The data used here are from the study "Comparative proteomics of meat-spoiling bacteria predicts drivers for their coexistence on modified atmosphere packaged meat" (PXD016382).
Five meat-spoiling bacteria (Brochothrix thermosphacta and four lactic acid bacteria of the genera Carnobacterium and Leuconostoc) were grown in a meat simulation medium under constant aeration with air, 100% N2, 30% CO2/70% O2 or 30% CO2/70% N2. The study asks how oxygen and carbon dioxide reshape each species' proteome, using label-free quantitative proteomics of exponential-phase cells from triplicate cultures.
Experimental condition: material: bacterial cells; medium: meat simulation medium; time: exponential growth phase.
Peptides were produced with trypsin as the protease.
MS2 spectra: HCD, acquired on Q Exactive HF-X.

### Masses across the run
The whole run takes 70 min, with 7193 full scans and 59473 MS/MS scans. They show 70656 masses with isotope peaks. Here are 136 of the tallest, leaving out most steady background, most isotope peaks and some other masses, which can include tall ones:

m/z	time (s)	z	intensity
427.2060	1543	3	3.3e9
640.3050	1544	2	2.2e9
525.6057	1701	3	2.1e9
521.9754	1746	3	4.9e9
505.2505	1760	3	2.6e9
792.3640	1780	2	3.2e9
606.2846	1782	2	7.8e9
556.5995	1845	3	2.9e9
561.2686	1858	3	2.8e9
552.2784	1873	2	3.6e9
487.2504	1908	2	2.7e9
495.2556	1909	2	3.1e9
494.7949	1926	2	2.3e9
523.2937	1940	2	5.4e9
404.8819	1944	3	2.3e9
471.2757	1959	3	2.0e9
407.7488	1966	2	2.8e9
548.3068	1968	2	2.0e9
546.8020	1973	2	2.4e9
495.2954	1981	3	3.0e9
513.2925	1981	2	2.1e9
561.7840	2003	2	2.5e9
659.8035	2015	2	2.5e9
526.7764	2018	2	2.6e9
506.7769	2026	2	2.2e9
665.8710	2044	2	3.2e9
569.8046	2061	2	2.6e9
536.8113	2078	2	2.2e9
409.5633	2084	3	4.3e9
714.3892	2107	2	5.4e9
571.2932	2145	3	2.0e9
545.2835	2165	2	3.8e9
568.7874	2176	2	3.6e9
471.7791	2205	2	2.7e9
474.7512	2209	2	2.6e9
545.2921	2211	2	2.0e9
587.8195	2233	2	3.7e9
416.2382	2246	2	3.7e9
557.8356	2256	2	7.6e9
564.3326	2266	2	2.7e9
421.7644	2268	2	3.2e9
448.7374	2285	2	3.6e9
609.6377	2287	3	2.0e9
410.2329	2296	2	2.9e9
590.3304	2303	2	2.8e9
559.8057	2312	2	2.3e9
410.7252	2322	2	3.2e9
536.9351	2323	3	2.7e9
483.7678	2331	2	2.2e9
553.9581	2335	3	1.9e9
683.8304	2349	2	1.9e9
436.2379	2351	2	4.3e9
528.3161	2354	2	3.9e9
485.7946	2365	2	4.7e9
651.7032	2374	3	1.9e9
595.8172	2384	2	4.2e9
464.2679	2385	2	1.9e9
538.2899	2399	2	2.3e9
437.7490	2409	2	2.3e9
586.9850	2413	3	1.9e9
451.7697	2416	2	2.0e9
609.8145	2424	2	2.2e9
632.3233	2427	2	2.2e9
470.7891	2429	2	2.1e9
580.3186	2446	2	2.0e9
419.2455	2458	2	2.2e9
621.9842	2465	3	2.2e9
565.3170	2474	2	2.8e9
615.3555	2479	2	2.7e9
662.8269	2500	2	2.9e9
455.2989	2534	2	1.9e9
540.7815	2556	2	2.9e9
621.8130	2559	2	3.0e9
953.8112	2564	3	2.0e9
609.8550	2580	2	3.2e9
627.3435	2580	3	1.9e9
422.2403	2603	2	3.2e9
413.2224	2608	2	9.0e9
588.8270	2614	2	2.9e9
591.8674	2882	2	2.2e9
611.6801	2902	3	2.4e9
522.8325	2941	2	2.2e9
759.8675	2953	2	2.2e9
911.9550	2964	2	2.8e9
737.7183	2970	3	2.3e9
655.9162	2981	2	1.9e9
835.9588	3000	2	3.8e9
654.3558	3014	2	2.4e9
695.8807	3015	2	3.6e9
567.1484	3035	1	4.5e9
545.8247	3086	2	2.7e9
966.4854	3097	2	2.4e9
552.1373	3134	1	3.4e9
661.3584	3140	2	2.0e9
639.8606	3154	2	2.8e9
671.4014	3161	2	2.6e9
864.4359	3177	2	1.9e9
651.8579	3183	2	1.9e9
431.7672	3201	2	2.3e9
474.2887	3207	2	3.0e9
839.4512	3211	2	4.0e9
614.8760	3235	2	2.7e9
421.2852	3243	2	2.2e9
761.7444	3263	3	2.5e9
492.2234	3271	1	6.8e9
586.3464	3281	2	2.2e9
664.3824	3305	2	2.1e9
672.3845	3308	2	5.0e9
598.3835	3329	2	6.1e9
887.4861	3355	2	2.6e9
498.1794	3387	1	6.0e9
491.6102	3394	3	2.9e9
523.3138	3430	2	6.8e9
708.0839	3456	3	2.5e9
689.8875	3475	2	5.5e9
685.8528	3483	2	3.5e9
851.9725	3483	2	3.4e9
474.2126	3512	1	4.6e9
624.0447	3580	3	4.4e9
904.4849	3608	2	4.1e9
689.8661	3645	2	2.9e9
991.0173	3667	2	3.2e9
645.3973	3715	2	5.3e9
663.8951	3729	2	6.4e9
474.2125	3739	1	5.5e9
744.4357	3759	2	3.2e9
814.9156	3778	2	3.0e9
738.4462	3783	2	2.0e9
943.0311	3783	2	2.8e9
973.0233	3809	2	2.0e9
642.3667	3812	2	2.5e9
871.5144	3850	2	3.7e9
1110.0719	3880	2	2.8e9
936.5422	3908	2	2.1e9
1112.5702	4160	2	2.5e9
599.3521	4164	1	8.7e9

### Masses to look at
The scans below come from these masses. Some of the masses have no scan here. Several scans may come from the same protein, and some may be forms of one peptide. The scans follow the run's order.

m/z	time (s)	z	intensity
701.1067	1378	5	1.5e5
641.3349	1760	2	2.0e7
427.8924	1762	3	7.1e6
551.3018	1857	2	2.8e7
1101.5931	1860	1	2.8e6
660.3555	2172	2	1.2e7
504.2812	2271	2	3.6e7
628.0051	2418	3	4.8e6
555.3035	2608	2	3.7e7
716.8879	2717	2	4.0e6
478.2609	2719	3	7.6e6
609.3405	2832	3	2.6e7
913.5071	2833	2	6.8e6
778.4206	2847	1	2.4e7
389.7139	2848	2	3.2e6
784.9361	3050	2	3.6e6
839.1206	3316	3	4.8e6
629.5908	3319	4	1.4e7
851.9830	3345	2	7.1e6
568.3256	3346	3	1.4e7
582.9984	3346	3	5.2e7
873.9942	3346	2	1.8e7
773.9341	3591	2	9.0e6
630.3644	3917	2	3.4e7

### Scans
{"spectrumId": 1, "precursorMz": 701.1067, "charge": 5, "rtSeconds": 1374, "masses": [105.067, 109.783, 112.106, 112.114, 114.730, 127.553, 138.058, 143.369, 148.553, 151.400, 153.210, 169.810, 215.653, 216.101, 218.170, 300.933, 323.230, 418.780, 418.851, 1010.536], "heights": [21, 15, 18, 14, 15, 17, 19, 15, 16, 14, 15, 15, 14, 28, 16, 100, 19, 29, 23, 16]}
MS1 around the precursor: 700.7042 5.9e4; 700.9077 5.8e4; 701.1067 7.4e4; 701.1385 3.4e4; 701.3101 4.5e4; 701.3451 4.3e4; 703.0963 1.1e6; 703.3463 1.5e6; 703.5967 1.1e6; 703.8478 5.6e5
Peak identities: -
Leading candidate: none found

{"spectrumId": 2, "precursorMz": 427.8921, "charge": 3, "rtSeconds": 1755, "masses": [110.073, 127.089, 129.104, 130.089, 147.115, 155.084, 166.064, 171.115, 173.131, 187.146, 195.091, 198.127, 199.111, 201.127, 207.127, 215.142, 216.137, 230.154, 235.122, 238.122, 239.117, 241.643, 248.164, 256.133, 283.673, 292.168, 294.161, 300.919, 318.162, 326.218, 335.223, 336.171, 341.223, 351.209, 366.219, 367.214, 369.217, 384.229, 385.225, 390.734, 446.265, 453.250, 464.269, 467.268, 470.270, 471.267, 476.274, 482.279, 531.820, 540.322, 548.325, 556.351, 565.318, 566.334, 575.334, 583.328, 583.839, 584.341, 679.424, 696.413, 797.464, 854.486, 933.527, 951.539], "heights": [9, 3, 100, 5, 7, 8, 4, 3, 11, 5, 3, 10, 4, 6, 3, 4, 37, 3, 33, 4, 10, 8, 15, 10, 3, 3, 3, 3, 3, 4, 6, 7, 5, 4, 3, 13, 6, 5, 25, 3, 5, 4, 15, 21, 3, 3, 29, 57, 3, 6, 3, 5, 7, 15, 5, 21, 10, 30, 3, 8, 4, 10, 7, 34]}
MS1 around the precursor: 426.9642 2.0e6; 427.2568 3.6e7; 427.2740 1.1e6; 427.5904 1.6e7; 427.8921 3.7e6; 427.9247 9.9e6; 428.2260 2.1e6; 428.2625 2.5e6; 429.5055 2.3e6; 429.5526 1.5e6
Peak identities: 129.104 (y1-H2O) | 464.269 (b5) | 110.073 (Imm-H) | 147.115 (y1) | 446.265 (y4) | 130.089 (y1-NH3) | 195.091 (b2) | 294.161 (b3)
Leading candidate: GHVIGQDEAIDK
Est. probability: 90%
Protein: ATP-dependent Clp protease ATP-binding subunit (CKN69_08040, A0A5F0MEA2)

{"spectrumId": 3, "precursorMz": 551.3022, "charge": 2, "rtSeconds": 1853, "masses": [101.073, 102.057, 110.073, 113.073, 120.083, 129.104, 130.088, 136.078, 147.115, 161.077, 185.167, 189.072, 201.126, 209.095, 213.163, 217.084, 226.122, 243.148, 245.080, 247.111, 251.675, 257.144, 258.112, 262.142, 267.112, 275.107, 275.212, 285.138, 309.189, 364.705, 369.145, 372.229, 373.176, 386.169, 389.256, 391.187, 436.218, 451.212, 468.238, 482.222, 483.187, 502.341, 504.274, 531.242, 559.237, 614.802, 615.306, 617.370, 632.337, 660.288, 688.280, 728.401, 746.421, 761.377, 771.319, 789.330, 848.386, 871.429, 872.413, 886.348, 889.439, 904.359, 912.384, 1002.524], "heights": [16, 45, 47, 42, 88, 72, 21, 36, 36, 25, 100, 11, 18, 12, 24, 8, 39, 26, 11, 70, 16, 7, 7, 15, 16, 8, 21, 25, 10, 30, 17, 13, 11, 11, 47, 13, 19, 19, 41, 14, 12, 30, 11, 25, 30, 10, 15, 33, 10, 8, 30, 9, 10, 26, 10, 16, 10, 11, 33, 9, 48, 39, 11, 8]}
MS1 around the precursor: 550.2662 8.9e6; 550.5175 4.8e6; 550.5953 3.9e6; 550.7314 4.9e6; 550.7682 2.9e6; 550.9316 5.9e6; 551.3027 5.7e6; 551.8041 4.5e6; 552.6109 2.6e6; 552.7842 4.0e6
Peak identities: 185.167 (a2) | 129.104 (y1-H2O) | 889.439 (y7) | 102.057 (Imm-E) | 147.115 (y1) | 872.413 (y7-NH3) | 761.377 (y6) | 213.163 (b2) | 130.088 (y1-NH3) | 436.218 (y7-H2O 2+) | 101.073 (Imm-Q) | 615.306 (y5-NH3) | 262.142 (y2) | 391.187 (y3) | 373.176 (y3-H2O) | 504.274 (y4) | 386.169 (internal-QEQ) | 871.429 (y7-H2O) | 632.337 (y5) | 1002.524 (y8)
Leading candidate: VIQEQIEDK
Est. probability: 99%
Protein: ATP-dependent Clp protease ATP-binding subunit (CKN69_08040, A0A5F0MEA2)

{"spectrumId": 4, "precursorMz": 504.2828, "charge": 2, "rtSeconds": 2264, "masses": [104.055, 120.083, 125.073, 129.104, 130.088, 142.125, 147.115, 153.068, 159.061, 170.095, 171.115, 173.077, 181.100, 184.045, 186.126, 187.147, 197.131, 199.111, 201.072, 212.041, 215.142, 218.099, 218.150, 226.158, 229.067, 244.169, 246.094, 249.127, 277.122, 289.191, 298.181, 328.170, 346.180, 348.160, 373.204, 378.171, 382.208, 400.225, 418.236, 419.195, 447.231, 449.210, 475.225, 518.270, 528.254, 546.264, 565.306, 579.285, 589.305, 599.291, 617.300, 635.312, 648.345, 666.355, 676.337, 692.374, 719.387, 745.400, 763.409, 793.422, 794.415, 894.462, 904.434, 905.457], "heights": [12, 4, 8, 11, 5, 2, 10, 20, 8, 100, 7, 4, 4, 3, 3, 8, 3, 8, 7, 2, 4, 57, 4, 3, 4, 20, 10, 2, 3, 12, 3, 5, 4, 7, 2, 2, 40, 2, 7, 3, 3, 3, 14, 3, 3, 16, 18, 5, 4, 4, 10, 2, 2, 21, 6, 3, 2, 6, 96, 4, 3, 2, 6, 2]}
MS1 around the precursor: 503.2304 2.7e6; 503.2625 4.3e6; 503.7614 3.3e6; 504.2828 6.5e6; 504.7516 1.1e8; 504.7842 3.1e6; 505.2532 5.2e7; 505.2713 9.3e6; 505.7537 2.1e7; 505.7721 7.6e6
Peak identities: 244.169 (y2) | 129.104 (y1-H2O) | 147.115 (y1) | 187.147 (a2) | 579.285 (y5) | 130.088 (y1-NH3) | 793.422 (y7) | 215.142 (b2) | 197.131 (b2-H2O) | 298.181 (b3-H2O) | 226.158 (y2-H2O) | 692.374 (y6) | 894.462 (y8)
Leading candidate: LTTLGYDPK
Est. probability: 90%
Protein: ATP-dependent Clp protease ATP-binding subunit (CKN69_08040, A0A5F0MEA2)
Apparently also in the isolation window: NMPTFEAAK (2+), giving 246.094 (b2) | 289.191 (y3) | 418.236 (y4) | 565.306 (y5) | 666.355 (y6) | 763.409 (y7)

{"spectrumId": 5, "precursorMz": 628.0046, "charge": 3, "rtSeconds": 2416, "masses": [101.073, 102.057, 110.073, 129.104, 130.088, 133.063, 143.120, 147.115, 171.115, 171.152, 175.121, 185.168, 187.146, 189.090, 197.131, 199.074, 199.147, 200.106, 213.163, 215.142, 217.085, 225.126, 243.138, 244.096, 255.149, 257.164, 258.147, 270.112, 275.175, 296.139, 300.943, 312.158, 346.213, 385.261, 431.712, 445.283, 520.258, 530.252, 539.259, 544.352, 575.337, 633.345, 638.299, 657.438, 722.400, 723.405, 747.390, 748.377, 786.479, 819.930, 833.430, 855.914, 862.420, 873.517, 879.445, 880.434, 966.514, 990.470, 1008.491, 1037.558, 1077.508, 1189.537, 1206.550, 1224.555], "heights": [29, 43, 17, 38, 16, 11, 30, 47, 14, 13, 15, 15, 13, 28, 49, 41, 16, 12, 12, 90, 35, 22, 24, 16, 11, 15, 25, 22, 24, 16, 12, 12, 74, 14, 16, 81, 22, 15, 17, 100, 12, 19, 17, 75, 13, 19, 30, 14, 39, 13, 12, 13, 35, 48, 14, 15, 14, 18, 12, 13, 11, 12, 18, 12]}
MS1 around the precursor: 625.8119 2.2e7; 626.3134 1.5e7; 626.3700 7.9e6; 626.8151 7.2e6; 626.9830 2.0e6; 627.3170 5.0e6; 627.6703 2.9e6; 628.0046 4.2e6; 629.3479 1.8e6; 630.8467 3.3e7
Peak identities: 544.352 (y5) | 215.142 (a2) | 445.283 (y4) | 657.438 (y6) | 346.213 (y3) | 873.517 (y8) | 147.115 (y1) | 102.057 (a1) | 199.074 (internal-SE-H2O) | 786.479 (y7) | 129.104 (y1-H2O) | 217.085 (internal-SE) | 862.420 (b8-H2O) | 747.390 (b7-H2O) | 143.120 (internal-VA-CO) | 101.073 (Imm-Q) | 189.090 (internal-SE-CO) | 258.147 (y2-NH3) | 243.138 (b2) | 275.175 (y2) | 520.258 (b5-H2O) | 225.126 (b2-H2O) | 633.345 (b6-H2O) | 1206.550 (b11-H2O) | 990.470 (b9-H2O) | 539.259 (b10-H2O 2+) | 110.073 (Imm-H) | 431.712 (b8-H2O 2+) | 296.139 (internal-SAH) | 130.088 (y1-NH3) | 244.096 (internal-DQ) | 199.147 (internal-VV) | 257.164 (y2-H2O) | 185.168 (internal-IV-CO) | 880.434 (b8) | 171.115 (internal-VA) | 748.377 (b7-NH3) | 819.930 (y15 2+) | 171.152 (internal-VV-CO) | 312.158 (b3-H2O) | 1008.491 (b9) | 213.163 (internal-IV) | 1224.555 (b11) | 200.106 (internal-AQ) | 1077.508 (b10-H2O)
Leading candidate: ELSAHLNDQSEIVVAQK picked at isotope +1
Est. probability: 99%
Protein: ATP-dependent Clp protease ATP-binding subunit (CKN69_08040, A0A5F0MEA2)

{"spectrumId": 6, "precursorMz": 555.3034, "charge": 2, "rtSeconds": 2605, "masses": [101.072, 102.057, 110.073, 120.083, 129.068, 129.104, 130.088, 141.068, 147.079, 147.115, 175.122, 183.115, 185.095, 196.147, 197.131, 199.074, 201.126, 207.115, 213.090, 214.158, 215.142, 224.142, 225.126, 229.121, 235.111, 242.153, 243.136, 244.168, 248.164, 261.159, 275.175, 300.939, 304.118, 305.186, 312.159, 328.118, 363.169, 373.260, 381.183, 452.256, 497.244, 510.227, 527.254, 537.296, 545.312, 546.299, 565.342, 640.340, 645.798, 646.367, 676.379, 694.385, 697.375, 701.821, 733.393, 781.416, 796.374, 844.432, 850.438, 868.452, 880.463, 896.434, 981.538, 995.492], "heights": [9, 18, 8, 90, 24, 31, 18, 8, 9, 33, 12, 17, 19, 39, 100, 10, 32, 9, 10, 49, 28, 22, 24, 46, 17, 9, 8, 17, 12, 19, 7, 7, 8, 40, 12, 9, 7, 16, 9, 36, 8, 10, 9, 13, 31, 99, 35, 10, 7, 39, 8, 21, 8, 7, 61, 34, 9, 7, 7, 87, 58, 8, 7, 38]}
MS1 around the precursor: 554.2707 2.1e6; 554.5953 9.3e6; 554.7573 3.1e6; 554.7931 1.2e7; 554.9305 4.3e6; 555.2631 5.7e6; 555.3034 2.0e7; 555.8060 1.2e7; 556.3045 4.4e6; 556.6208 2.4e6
Peak identities: 546.299 (precursor-H2O 2+) | 120.083 (Imm-F) | 868.452 (y8) | 214.158 (a2) | 305.186 (y3) | 452.256 (y4) | 565.342 (y5) | 781.416 (y7) | 147.115 (y1) | 201.126 (internal-LS) | 129.104 (y1-H2O) | 215.142 (internal-EL-CO) | 225.126 (b2-NH3) | 224.142 (b2-H2O) | 694.385 (y6) | 102.057 (Imm-E) | 130.088 (y1-NH3) | 183.115 (internal-LS-H2O) | 248.164 (y2) | 312.159 (b3-NH3) | 640.340 (b6-H2O) | 242.153 (b2) | 527.254 (b5-H2O) | 101.072 (a1) | 243.136 (internal-EL) | 676.379 (y6-H2O) | 304.118 (internal-SSE) | 844.432 (b8-H2O) | 850.438 (y8-H2O) | 981.538 (y9)
Leading candidate: QLSSELFGTK
Est. probability: 99%
Protein: ATP-dependent Clp protease ATP-binding subunit (CKN69_08040, A0A5F0MEA2)
Apparently also in the isolation window: IDFSTGDVVR (2+), giving 175.122 (y1) | 229.121 (b2) | 373.260 (y3) | 545.312 (y5) | 733.393 (y7) | 880.463 (y8) | 995.492 (y9)

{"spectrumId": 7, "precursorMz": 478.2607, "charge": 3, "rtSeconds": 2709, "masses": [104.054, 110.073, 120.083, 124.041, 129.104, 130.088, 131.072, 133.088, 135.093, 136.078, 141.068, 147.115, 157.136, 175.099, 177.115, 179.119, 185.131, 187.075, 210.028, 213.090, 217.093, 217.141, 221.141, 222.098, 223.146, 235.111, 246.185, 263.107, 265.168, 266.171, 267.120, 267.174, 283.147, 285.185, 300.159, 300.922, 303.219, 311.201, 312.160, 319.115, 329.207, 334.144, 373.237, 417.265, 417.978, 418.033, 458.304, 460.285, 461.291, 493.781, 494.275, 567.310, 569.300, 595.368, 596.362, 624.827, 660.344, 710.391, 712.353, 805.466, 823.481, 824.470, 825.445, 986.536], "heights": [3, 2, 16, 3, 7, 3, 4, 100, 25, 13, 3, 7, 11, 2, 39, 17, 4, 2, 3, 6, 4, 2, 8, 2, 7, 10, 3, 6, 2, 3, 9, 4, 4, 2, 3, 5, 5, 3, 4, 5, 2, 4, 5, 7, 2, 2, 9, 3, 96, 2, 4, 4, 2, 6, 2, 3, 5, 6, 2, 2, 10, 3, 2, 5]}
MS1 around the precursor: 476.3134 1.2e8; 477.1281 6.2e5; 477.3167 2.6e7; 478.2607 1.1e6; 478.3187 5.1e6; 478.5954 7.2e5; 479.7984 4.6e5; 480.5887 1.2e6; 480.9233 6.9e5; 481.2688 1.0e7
Peak identities: 120.083 (Imm-F) | 136.078 (Imm-Y) | 157.136 (a2) | 823.481 (y7) | 458.304 (y4) | 221.141 (y4-NH3 2+) | 147.115 (y1) | 129.104 (y1-H2O) | 710.391 (y6) | 595.368 (y5) | 660.344 (y11 2+) | 986.536 (y8) | 185.131 (b2) | 567.310 (y9 2+) | 334.144 (internal-ADF) | 130.088 (y1-NH3) | 624.827 (y10 2+) | 300.159 (b3) | 805.466 (y7-H2O) | 110.073 (Imm-H) | 493.781 (y8 2+)
Leading candidate: IADFYLDHPTIK
Est. probability: 99%
Protein: ATP-dependent Clp protease ATP-binding subunit (CKN69_08040, A0A5F0MEA2)

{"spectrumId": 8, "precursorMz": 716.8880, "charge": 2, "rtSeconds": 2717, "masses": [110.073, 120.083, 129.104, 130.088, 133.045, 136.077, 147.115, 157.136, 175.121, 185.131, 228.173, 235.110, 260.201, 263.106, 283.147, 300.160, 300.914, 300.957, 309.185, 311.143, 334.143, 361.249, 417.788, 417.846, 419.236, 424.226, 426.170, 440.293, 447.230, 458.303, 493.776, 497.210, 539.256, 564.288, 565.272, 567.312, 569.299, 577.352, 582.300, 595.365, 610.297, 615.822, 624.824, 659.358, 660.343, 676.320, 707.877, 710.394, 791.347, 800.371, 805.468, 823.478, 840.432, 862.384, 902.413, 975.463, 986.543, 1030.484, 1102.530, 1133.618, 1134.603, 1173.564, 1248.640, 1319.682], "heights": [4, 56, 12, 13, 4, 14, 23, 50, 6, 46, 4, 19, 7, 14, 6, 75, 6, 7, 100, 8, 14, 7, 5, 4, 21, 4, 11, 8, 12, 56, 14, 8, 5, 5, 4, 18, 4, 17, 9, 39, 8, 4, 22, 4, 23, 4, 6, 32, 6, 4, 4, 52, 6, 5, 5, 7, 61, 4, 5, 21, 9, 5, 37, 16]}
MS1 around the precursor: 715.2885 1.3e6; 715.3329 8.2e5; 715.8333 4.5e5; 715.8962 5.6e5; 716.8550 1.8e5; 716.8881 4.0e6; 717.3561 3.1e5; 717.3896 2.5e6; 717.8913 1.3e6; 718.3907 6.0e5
Same neutral mass as scan 7, in a different charge state and at about the same time. Recurring here: that scan's y5, y6, y7, y8, y8 2+, y9 2+, y10 2+ and y11 2+.
Peak identities: 300.160 (b3) | 986.543 (y8) | 458.303 (y4) | 120.083 (Imm-F) | 823.478 (y7) | 157.136 (a2) | 185.131 (b2) | 595.365 (y5) | 1248.640 (y10) | 710.394 (y6) | 660.343 (y11 2+) | 147.115 (y1) | 624.824 (y10 2+) | 1133.618 (y9) | 419.236 (a4) | 235.110 (internal-DF-CO) | 567.312 (y9 2+) | 577.352 (y5-H2O) | 1319.682 (y11) | 334.143 (internal-ADF) | 136.077 (Imm-Y) | 493.776 (y8 2+) | 263.106 (internal-DF) | 130.088 (y1-NH3) | 129.104 (y1-H2O) | 447.230 (b4) | 426.170 (internal-DFY) | 582.300 (a5) | 497.210 (internal-ADFY) | 610.297 (b5) | 311.143 (internal-FY) | 440.293 (y4-H2O) | 361.249 (y3) | 975.463 (b8) | 260.201 (y2) | 707.877 (precursor-H2O 2+) | 283.147 (internal-FY-CO) | 1173.564 (b10) | 539.256 (internal-DFYL) | 805.468 (y7-H2O) | 615.822 (y10-H2O 2+) | 424.226 (internal-FYL) | 110.073 (Imm-H)
Leading candidate: IADFYLDHPTIK
Est. probability: 99%
Protein: ATP-dependent Clp protease ATP-binding subunit (CKN69_08040, A0A5F0MEA2)

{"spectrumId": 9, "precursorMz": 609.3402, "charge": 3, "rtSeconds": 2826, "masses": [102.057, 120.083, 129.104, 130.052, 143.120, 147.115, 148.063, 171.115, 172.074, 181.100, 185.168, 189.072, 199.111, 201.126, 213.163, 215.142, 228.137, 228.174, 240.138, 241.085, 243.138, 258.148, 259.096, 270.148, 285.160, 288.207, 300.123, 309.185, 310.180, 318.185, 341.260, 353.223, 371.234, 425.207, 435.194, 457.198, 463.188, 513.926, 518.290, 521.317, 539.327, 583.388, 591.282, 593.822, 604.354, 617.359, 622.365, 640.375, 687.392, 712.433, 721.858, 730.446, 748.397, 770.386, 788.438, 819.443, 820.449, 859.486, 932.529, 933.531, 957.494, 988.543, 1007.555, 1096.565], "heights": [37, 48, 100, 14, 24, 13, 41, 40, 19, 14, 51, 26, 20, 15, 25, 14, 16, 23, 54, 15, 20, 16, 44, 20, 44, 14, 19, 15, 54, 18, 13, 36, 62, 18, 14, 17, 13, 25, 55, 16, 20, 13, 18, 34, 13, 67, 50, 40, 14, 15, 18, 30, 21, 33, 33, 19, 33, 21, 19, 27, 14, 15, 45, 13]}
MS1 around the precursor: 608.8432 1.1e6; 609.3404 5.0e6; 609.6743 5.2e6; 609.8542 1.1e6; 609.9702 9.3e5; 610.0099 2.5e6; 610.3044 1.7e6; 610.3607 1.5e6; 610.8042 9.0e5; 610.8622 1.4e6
Peak identities: 617.359 (y5) | 371.234 (b3) | 518.290 (y4) | 240.138 (b2-H2O) | 622.365 (b6-H2O) | 259.096 (y2-H2O) | 148.063 (y1) | 640.375 (b6) | 102.057 (a1) | 353.223 (b3-H2O) | 593.822 (y10 2+) | 730.446 (y6) | 859.486 (y7) | 539.327 (b5) | 270.148 (internal-PAT) | 457.198 (internal-PTEE) | 258.148 (b2) | 521.317 (b5-H2O) | 309.185 (y5 2+) | 712.433 (y6-H2O) | 130.052 (y1-H2O) | 341.260 (internal-IVK) | 1096.565 (b10)
Leading candidate: EKLPATPTEEIVKIEE
Est. probability: 99%
Protein: ATP-dependent Clp protease ATP-binding subunit (CKN69_08040, A0A5F0MEA2)

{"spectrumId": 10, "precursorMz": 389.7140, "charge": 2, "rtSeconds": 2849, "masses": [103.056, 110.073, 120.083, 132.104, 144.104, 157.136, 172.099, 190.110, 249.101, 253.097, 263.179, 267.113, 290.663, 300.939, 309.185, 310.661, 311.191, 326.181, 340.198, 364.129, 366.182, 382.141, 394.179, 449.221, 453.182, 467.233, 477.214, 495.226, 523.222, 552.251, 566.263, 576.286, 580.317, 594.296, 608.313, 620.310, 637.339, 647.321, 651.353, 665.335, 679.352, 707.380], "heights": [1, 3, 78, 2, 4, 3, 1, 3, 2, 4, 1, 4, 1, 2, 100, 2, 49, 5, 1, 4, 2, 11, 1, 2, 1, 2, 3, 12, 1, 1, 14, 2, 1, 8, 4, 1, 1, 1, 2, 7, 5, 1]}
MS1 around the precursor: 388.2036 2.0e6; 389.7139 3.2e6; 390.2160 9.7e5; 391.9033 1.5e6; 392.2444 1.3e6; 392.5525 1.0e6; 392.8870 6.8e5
Peak identities: 120.083 (Imm-F) | 594.296 (y5) | 665.335 (y6) | 157.136 (a2) | 467.233 (b5-H2O) | 576.286 (y5-H2O) | 647.321 (y6-H2O)
Leading candidate: IADNAFK
Est. probability: 85%
Also possible: another sequence or form (prob. 15%)
Protein: Leucine-rich repeat protein (KII88_05175, A0AB35FZV5, Leuconostoc gelidum)

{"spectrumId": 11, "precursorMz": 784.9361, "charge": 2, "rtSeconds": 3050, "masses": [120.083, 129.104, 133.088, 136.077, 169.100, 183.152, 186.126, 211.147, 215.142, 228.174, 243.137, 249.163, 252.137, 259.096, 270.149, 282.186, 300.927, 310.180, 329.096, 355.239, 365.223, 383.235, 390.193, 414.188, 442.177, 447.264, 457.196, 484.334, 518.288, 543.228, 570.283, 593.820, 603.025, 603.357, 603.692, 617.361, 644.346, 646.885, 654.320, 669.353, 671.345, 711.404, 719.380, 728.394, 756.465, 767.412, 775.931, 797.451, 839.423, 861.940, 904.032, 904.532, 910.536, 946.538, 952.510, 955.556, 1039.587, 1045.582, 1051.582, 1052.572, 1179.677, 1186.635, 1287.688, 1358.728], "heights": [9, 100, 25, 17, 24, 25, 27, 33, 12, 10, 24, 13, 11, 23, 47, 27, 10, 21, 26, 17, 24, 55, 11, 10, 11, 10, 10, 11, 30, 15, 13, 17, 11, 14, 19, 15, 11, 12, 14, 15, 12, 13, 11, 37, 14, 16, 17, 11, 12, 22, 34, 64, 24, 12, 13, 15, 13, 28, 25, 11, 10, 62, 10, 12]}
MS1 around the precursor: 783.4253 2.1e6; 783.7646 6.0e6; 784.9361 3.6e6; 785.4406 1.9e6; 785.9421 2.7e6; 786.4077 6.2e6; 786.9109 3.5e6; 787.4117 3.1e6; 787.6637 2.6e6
Compared with scan 9, the neutral mass is about 257.14 Da lighter. Shared peaks include scan 9's y4, y5 and y10 2+. Moved by the same mass: that scan's b5 to 282.186 (b3 here), b6 to 383.235 (b4 here), b10 to 839.423 (b8 here).
Peak identities: 1186.635 (y10) | 383.235 (b4) | 270.149 (internal-PAT) | 728.394 (y13 2+) | 211.147 (b2) | 518.288 (y4) | 282.186 (b3) | 1051.582 (b10) | 183.152 (a2) | 365.223 (b4-H2O) | 259.096 (y2-H2O) | 593.820 (y10 2+) | 775.931 (precursor-H2O 2+) | 355.239 (a4) | 669.353 (internal-PTEEIV) | 617.361 (y5) | 570.283 (internal-PTEEI) | 952.510 (b9) | 711.404 (b13 2+) | 839.423 (b8) | 1358.728 (y12) | 646.885 (b12 2+) | 671.345 (y12-NH3 2+) | 252.137 (internal-PAT-H2O) | 719.380 (y13-H2O 2+) | 390.193 (y3) | 644.346 (y11 2+) | 1179.677 (b11) | 1287.688 (y11) | 457.196 (internal-PTEE)
Leading candidate: LPATPTEEIVKIEE
Est. probability: 99%
Protein: ATP-dependent Clp protease ATP-binding subunit (CKN69_08040, A0A5F0MEA2)

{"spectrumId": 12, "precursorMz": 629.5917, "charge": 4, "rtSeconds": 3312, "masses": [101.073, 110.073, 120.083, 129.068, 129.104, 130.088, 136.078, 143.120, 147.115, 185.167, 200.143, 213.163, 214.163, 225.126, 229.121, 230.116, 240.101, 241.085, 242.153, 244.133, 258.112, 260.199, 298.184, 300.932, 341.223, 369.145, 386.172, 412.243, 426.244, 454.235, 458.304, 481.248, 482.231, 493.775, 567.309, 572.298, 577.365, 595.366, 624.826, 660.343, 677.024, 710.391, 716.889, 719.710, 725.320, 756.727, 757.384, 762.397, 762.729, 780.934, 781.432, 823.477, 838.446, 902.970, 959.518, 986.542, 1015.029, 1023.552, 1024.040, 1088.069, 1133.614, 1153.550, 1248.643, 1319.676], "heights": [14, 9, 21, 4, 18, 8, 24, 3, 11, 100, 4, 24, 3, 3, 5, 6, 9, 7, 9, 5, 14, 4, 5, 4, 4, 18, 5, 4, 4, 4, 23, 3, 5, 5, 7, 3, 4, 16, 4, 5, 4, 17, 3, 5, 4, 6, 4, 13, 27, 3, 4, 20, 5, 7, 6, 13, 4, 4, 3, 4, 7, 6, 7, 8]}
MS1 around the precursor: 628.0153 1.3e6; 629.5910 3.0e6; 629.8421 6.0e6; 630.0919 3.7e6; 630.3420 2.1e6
Against scan 8, the neutral mass is about 1082.58 Da heavier. Recurring here: scan 8's y8, y8 2+, y9, y9 2+, y10, y10 2+, y11 and y11 2+.
Peak identities: 185.167 (a2) | 136.078 (Imm-Y) | 213.163 (b2) | 458.304 (y4) | 120.083 (Imm-F) | 823.477 (y7) | 129.104 (y1-H2O) | 710.391 (y6) | 595.366 (y5) | 101.073 (Imm-Q) | 258.112 (internal-QE) | 986.542 (y8) | 147.115 (y1) | 242.153 (internal-IQ) | 110.073 (Imm-H) | 240.101 (internal-QE-H2O) | 1319.676 (y11) | 130.088 (y1-NH3) | 902.970 (y15 2+) | 1248.643 (y10) | 1133.614 (y9) | 567.309 (y9 2+) | 230.116 (internal-QE-CO) | 959.518 (y16 2+) | 660.343 (y11 2+) | 493.775 (y8 2+) | 386.172 (internal-QEQ) | 229.121 (internal-LD) | 244.133 (internal-DK) | 298.184 (y5 2+) | 838.446 (y14 2+) | 1015.029 (y17-NH3 2+) | 260.199 (y2) | 781.432 (y13 2+ M+1) | 412.243 (y7 2+) | 1088.069 (y18 2+) | 341.223 (b3) | 1023.552 (y17 2+) | 624.826 (y10 2+) | 780.934 (y13 2+) | 716.889 (y12 2+)
Leading candidate: VIQEQIEDKIADFYLDHPTIK
Est. probability: 99%
Protein: ATP-dependent Clp protease ATP-binding subunit (CKN69_08040, A0A5F0MEA2)

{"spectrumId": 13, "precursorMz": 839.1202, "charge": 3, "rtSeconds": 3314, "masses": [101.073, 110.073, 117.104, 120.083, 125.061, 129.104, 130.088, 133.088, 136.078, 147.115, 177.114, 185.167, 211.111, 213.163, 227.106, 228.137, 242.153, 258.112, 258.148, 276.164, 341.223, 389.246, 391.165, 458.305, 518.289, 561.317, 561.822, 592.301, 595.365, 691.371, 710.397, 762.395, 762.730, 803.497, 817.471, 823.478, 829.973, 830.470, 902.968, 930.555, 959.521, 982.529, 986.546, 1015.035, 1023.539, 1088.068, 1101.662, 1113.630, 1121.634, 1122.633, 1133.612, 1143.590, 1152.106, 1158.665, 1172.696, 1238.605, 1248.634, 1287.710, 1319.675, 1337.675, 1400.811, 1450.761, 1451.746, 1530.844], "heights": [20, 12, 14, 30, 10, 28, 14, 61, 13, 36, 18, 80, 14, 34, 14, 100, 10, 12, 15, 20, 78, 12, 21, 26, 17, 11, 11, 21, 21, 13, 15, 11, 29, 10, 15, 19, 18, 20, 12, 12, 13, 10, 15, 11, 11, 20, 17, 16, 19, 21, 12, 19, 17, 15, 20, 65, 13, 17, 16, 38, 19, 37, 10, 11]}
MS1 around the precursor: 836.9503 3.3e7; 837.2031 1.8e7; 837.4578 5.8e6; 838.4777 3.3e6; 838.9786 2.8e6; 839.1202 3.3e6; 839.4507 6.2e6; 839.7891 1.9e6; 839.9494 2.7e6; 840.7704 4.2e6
The same neutral mass as scan 12, in a different charge state and at about the same time. The peaks in common include scan 12's y8, y9, y10, y11, y15 2+, y16 2+, y17 2+ and y18 2+.
Peak identities: 185.167 (a2) | 341.223 (b3) | 147.115 (y1) | 213.163 (b2) | 120.083 (Imm-F) | 129.104 (y1-H2O) | 458.305 (y4) | 595.365 (y5) | 1088.068 (y18 2+) | 101.073 (Imm-Q) | 1143.590 (y19-NH3 2+) | 823.478 (y7) | 1152.106 (y19 2+) | 1319.675 (y11) | 986.546 (y8) | 710.397 (y6) | 130.088 (y1-NH3) | 136.078 (Imm-Y) | 1248.634 (y10) | 959.521 (y16 2+) | 1133.612 (y9) | 110.073 (Imm-H) | 902.968 (y15 2+) | 1023.539 (y17 2+) | 1015.035 (y17-NH3 2+)
Leading candidate: VIQEQIEDKIADFYLDHPTIK
Est. probability: 99%
Protein: ATP-dependent Clp protease ATP-binding subunit (CKN69_08040, A0A5F0MEA2)
Apparently also in the isolation window: VQLVGDDLFVTNTEK (2+), giving 228.137 (b2) | 592.301 (y5) | 691.371 (y6) | 1238.605 (y11) | 1337.675 (y12) | 1450.761 (y13)

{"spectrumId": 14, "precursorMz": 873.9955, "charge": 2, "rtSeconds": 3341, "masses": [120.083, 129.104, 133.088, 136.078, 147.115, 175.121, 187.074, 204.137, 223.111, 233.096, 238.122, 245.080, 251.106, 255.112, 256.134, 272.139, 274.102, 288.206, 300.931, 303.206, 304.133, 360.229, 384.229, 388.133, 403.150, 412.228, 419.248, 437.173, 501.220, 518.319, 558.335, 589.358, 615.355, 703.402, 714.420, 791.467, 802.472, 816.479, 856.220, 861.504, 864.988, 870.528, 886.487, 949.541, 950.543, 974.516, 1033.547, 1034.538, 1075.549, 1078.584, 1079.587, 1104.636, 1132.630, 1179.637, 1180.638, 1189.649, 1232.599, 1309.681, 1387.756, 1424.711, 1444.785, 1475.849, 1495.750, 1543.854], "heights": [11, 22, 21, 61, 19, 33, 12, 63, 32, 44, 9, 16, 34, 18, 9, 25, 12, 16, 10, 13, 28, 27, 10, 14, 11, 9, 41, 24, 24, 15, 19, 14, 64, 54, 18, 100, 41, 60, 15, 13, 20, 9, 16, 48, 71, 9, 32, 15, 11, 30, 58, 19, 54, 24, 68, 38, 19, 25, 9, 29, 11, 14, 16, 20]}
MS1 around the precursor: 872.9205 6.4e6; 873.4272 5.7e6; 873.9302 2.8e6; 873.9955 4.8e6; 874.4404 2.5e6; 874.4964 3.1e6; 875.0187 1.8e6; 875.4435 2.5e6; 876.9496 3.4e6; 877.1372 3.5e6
Peak identities: 615.355 (y7) | 204.137 (y2) | 816.479 (y16 2+) | 1132.630 (b10) | 1189.649 (b11) | 1033.547 (b9) | 360.229 (y4) | 272.139 (b2) | 129.104 (y1-H2O) | 1543.854 (b15) | 864.988 (precursor-H2O 2+) | 558.335 (y6) | 1104.636 (y11-NH3) | 147.115 (y1) | 255.112 (b2-NH3) | 714.420 (y8) | 886.487 (b8) | 1475.849 (y15) | 303.206 (y3) | 861.504 (y9) | 1444.785 (b14) | 120.083 (Imm-F) | 238.122 (internal-GPT-H2O) | 1387.756 (b13) | 256.134 (internal-GPT)
Leading candidate: DRPIGSFLFVGPTGVGK
Est. probability: 99%
Protein: ATP-dependent Clp protease ATP-binding subunit (CKN69_08040, A0A5F0MEA2)
Apparently also in the isolation window: YSADETEFVNAVMIR (2+), giving 175.121 (y1) | 251.106 (b2) | 288.206 (y2) | 419.248 (y3) | 437.173 (b4) | 518.319 (y4) | 589.358 (y5) | 703.402 (y6) | 802.472 (y7) | 949.541 (y8) | 1078.584 (y9) | 1179.637 (y10)

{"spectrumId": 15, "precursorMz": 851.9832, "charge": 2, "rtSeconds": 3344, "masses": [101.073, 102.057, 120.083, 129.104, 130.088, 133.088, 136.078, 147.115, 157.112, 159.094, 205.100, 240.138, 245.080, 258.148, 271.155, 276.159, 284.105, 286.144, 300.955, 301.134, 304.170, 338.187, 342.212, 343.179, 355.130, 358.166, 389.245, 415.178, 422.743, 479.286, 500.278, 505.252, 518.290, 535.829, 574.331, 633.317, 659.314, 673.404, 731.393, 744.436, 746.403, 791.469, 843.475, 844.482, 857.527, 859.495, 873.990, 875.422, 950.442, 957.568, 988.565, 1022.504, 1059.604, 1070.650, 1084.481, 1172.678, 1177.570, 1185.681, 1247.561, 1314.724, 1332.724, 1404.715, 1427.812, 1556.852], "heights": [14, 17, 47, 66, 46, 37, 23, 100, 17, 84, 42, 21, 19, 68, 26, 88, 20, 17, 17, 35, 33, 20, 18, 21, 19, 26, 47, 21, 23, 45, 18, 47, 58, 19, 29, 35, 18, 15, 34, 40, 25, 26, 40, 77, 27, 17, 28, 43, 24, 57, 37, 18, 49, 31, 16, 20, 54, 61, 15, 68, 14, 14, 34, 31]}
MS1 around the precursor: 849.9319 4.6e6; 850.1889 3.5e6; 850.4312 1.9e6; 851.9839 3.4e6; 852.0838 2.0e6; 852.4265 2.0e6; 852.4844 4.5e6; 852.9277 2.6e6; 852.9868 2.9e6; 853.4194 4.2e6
Peak identities: 147.115 (y1) | 276.159 (y2) | 844.482 (b7) | 1314.724 (b11) | 258.148 (y2-H2O) | 129.104 (y1-H2O) | 1185.681 (b10) | 518.290 (y4) | 957.568 (b8) | 389.245 (y3) | 130.088 (y1-NH3) | 479.286 (b8 2+) | 843.475 (precursor-NH3 2+) | 633.317 (y5) | 1427.812 (b12) | 731.393 (b6) | 1070.650 (b9) | 1556.852 (b13) | 358.166 (internal-LDE) | 271.155 (b2) | 746.403 (y6) | 136.078 (Imm-Y) | 422.743 (b7 2+) | 535.829 (b9 2+) | 500.278 (y4-H2O) | 859.495 (y7) | 102.057 (Imm-E)
Leading candidate: RNPYSIILLDEIEK
Est. probability: 99%
Protein: ATP-dependent Clp protease ATP-binding subunit (CKN69_08040, A0A5F0MEA2)
Apparently also in the isolation window: EDQC[Carbamidomethyl]LAMIAVADQIK (2+), giving 245.080 (b2) | 574.331 (y5) | 744.436 (y7) | 988.565 (y9) | 1059.604 (y10) | 1332.724 (y12)

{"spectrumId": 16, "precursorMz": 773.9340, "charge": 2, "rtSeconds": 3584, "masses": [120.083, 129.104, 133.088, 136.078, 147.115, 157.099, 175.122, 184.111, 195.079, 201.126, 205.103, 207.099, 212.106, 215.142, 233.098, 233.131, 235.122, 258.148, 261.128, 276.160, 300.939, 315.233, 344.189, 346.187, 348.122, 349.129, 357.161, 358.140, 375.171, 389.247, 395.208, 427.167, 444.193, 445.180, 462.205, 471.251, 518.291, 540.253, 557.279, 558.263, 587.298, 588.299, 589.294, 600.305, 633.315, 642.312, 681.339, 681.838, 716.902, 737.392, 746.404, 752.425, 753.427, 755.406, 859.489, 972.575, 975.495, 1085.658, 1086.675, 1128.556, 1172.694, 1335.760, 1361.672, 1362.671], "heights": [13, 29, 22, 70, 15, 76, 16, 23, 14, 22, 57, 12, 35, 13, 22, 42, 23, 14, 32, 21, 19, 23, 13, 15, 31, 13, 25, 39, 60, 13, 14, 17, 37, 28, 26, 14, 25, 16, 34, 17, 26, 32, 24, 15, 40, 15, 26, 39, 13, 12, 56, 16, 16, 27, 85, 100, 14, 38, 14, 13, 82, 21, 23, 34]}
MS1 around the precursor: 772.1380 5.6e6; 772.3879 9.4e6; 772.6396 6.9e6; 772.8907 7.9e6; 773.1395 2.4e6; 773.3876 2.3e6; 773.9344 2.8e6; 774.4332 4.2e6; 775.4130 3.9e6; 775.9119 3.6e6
Compared with scan 15, the neutral mass is about 156.10 Da lighter. Recurring here: scan 15's y1, y2, y3, y4, y5, y6 and y7.
Peak identities: 972.575 (y8) | 859.489 (y7) | 1172.694 (y10) | 136.078 (Imm-Y) | 375.171 (b3) | 746.404 (y6) | 233.131 (internal-PY-CO) | 633.315 (y5) | 358.140 (b3-NH3) | 1085.658 (y9) | 444.193 (b4-H2O) | 212.106 (b2) | 557.279 (b5-H2O) | 261.128 (internal-PY) | 129.104 (y1-H2O) | 445.180 (b4-NH3) | 462.205 (b4) | 518.291 (y4) | 357.161 (b3-H2O) | 184.111 (a2) | 201.126 (internal-SI) | 1335.760 (y11) | 276.160 (y2) | 558.263 (b5-NH3) | 147.115 (y1) | 195.079 (b2-NH3) | 471.251 (internal-LLDE) | 258.148 (y2-H2O) | 389.247 (y3)
Leading candidate: NPYSIILLDEIEK
Est. probability: 99%
Protein: ATP-dependent Clp protease ATP-binding subunit (CKN69_08040, A0A5F0MEA2)

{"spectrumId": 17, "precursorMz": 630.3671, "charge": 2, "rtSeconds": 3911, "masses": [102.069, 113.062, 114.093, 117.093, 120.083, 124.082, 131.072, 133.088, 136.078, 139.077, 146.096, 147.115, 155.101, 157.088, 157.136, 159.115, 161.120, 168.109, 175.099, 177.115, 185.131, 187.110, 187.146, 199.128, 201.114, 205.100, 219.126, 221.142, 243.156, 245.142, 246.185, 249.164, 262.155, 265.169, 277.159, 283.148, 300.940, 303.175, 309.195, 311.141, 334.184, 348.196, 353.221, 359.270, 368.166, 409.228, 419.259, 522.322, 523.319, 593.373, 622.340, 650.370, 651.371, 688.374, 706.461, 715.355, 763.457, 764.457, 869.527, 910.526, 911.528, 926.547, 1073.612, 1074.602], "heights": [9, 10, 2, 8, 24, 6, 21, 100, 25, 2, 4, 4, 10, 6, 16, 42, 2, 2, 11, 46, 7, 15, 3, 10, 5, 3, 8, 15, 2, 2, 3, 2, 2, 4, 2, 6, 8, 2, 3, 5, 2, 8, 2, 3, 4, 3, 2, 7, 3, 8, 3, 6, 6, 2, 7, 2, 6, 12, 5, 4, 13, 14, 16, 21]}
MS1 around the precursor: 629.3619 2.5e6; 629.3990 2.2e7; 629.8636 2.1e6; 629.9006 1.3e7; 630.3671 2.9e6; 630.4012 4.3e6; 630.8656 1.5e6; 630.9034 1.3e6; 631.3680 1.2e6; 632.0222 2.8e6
Peak identities: 159.115 (a2) | 136.078 (Imm-Y) | 120.083 (Imm-F) | 1073.612 (y9) | 187.110 (b2) | 926.547 (y8) | 593.373 (y5) | 706.461 (y6) | 869.527 (y7) | 147.115 (y1) | 368.166 (internal-FGY) | 359.270 (y3) | 246.185 (y2) | 334.184 (b3)
Leading candidate: SVFGYLAYLVK
Est. probability: 99%
Protein: Diacylglycerol kinase (MX635_03745, A0AAW8R768)
Apparently also in the isolation window: AIYFLQIFSR (2+), giving 185.131 (b2) | 262.155 (y2) | 348.196 (b3) | 409.228 (y3) | 650.370 (y5) | 763.457 (y6) | 910.526 (y7)

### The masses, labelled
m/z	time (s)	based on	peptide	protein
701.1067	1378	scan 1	unlabelled	-
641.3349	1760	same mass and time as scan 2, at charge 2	GHVIGQDEAIDK	ATP-dependent Clp protease ATP-binding subunit (A0A5F0MEA2)
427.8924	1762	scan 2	GHVIGQDEAIDK	ATP-dependent Clp protease ATP-binding subunit (A0A5F0MEA2)
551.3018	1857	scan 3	VIQEQIEDK	ATP-dependent Clp protease ATP-binding subunit (A0A5F0MEA2)
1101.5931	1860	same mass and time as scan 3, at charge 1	VIQEQIEDK	ATP-dependent Clp protease ATP-binding subunit (A0A5F0MEA2)
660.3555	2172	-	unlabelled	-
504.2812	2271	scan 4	LTTLGYDPK	ATP-dependent Clp protease ATP-binding subunit (A0A5F0MEA2)
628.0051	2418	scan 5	ELSAHLNDQSEIVVAQK picked at isotope +1	ATP-dependent Clp protease ATP-binding subunit (A0A5F0MEA2)
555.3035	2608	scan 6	QLSSELFGTK	ATP-dependent Clp protease ATP-binding subunit (A0A5F0MEA2)
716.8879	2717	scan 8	IADFYLDHPTIK	ATP-dependent Clp protease ATP-binding subunit (A0A5F0MEA2)
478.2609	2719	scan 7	IADFYLDHPTIK	ATP-dependent Clp protease ATP-binding subunit (A0A5F0MEA2)
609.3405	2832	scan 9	EKLPATPTEEIVKIEE	ATP-dependent Clp protease ATP-binding subunit (A0A5F0MEA2)
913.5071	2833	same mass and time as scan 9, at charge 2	EKLPATPTEEIVKIEE	ATP-dependent Clp protease ATP-binding subunit (A0A5F0MEA2)
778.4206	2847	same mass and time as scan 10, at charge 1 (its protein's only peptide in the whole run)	IADNAFK	Leucine-rich repeat protein (A0AB35FZV5) (rests on one peptide)
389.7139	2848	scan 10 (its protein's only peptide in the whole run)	IADNAFK	Leucine-rich repeat protein (A0AB35FZV5) (rests on one peptide)
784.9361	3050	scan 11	LPATPTEEIVKIEE	ATP-dependent Clp protease ATP-binding subunit (A0A5F0MEA2)
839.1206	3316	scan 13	VIQEQIEDKIADFYLDHPTIK	ATP-dependent Clp protease ATP-binding subunit (A0A5F0MEA2)
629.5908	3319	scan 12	VIQEQIEDKIADFYLDHPTIK	ATP-dependent Clp protease ATP-binding subunit (A0A5F0MEA2)
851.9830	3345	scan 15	RNPYSIILLDEIEK	ATP-dependent Clp protease ATP-binding subunit (A0A5F0MEA2)
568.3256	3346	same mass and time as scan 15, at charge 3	RNPYSIILLDEIEK	ATP-dependent Clp protease ATP-binding subunit (A0A5F0MEA2)
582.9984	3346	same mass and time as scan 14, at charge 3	DRPIGSFLFVGPTGVGK	ATP-dependent Clp protease ATP-binding subunit (A0A5F0MEA2)
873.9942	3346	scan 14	DRPIGSFLFVGPTGVGK	ATP-dependent Clp protease ATP-binding subunit (A0A5F0MEA2)
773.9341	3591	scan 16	NPYSIILLDEIEK	ATP-dependent Clp protease ATP-binding subunit (A0A5F0MEA2)
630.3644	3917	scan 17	SVFGYLAYLVK	Diacylglycerol kinase (A0AAW8R768)

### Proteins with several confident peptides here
- Scans 2, 3, 4, 5, 6, 7, 8, 9, 11, 12, 13, 14, 15 and 16: 12 peptides of ATP-dependent Clp protease ATP-binding subunit (CKN69_08040, A0A5F0MEA2). These scans cover residues 437-448, 464-480, 486-495, 537-550, 673-681 and 690-743 of its 743 residues.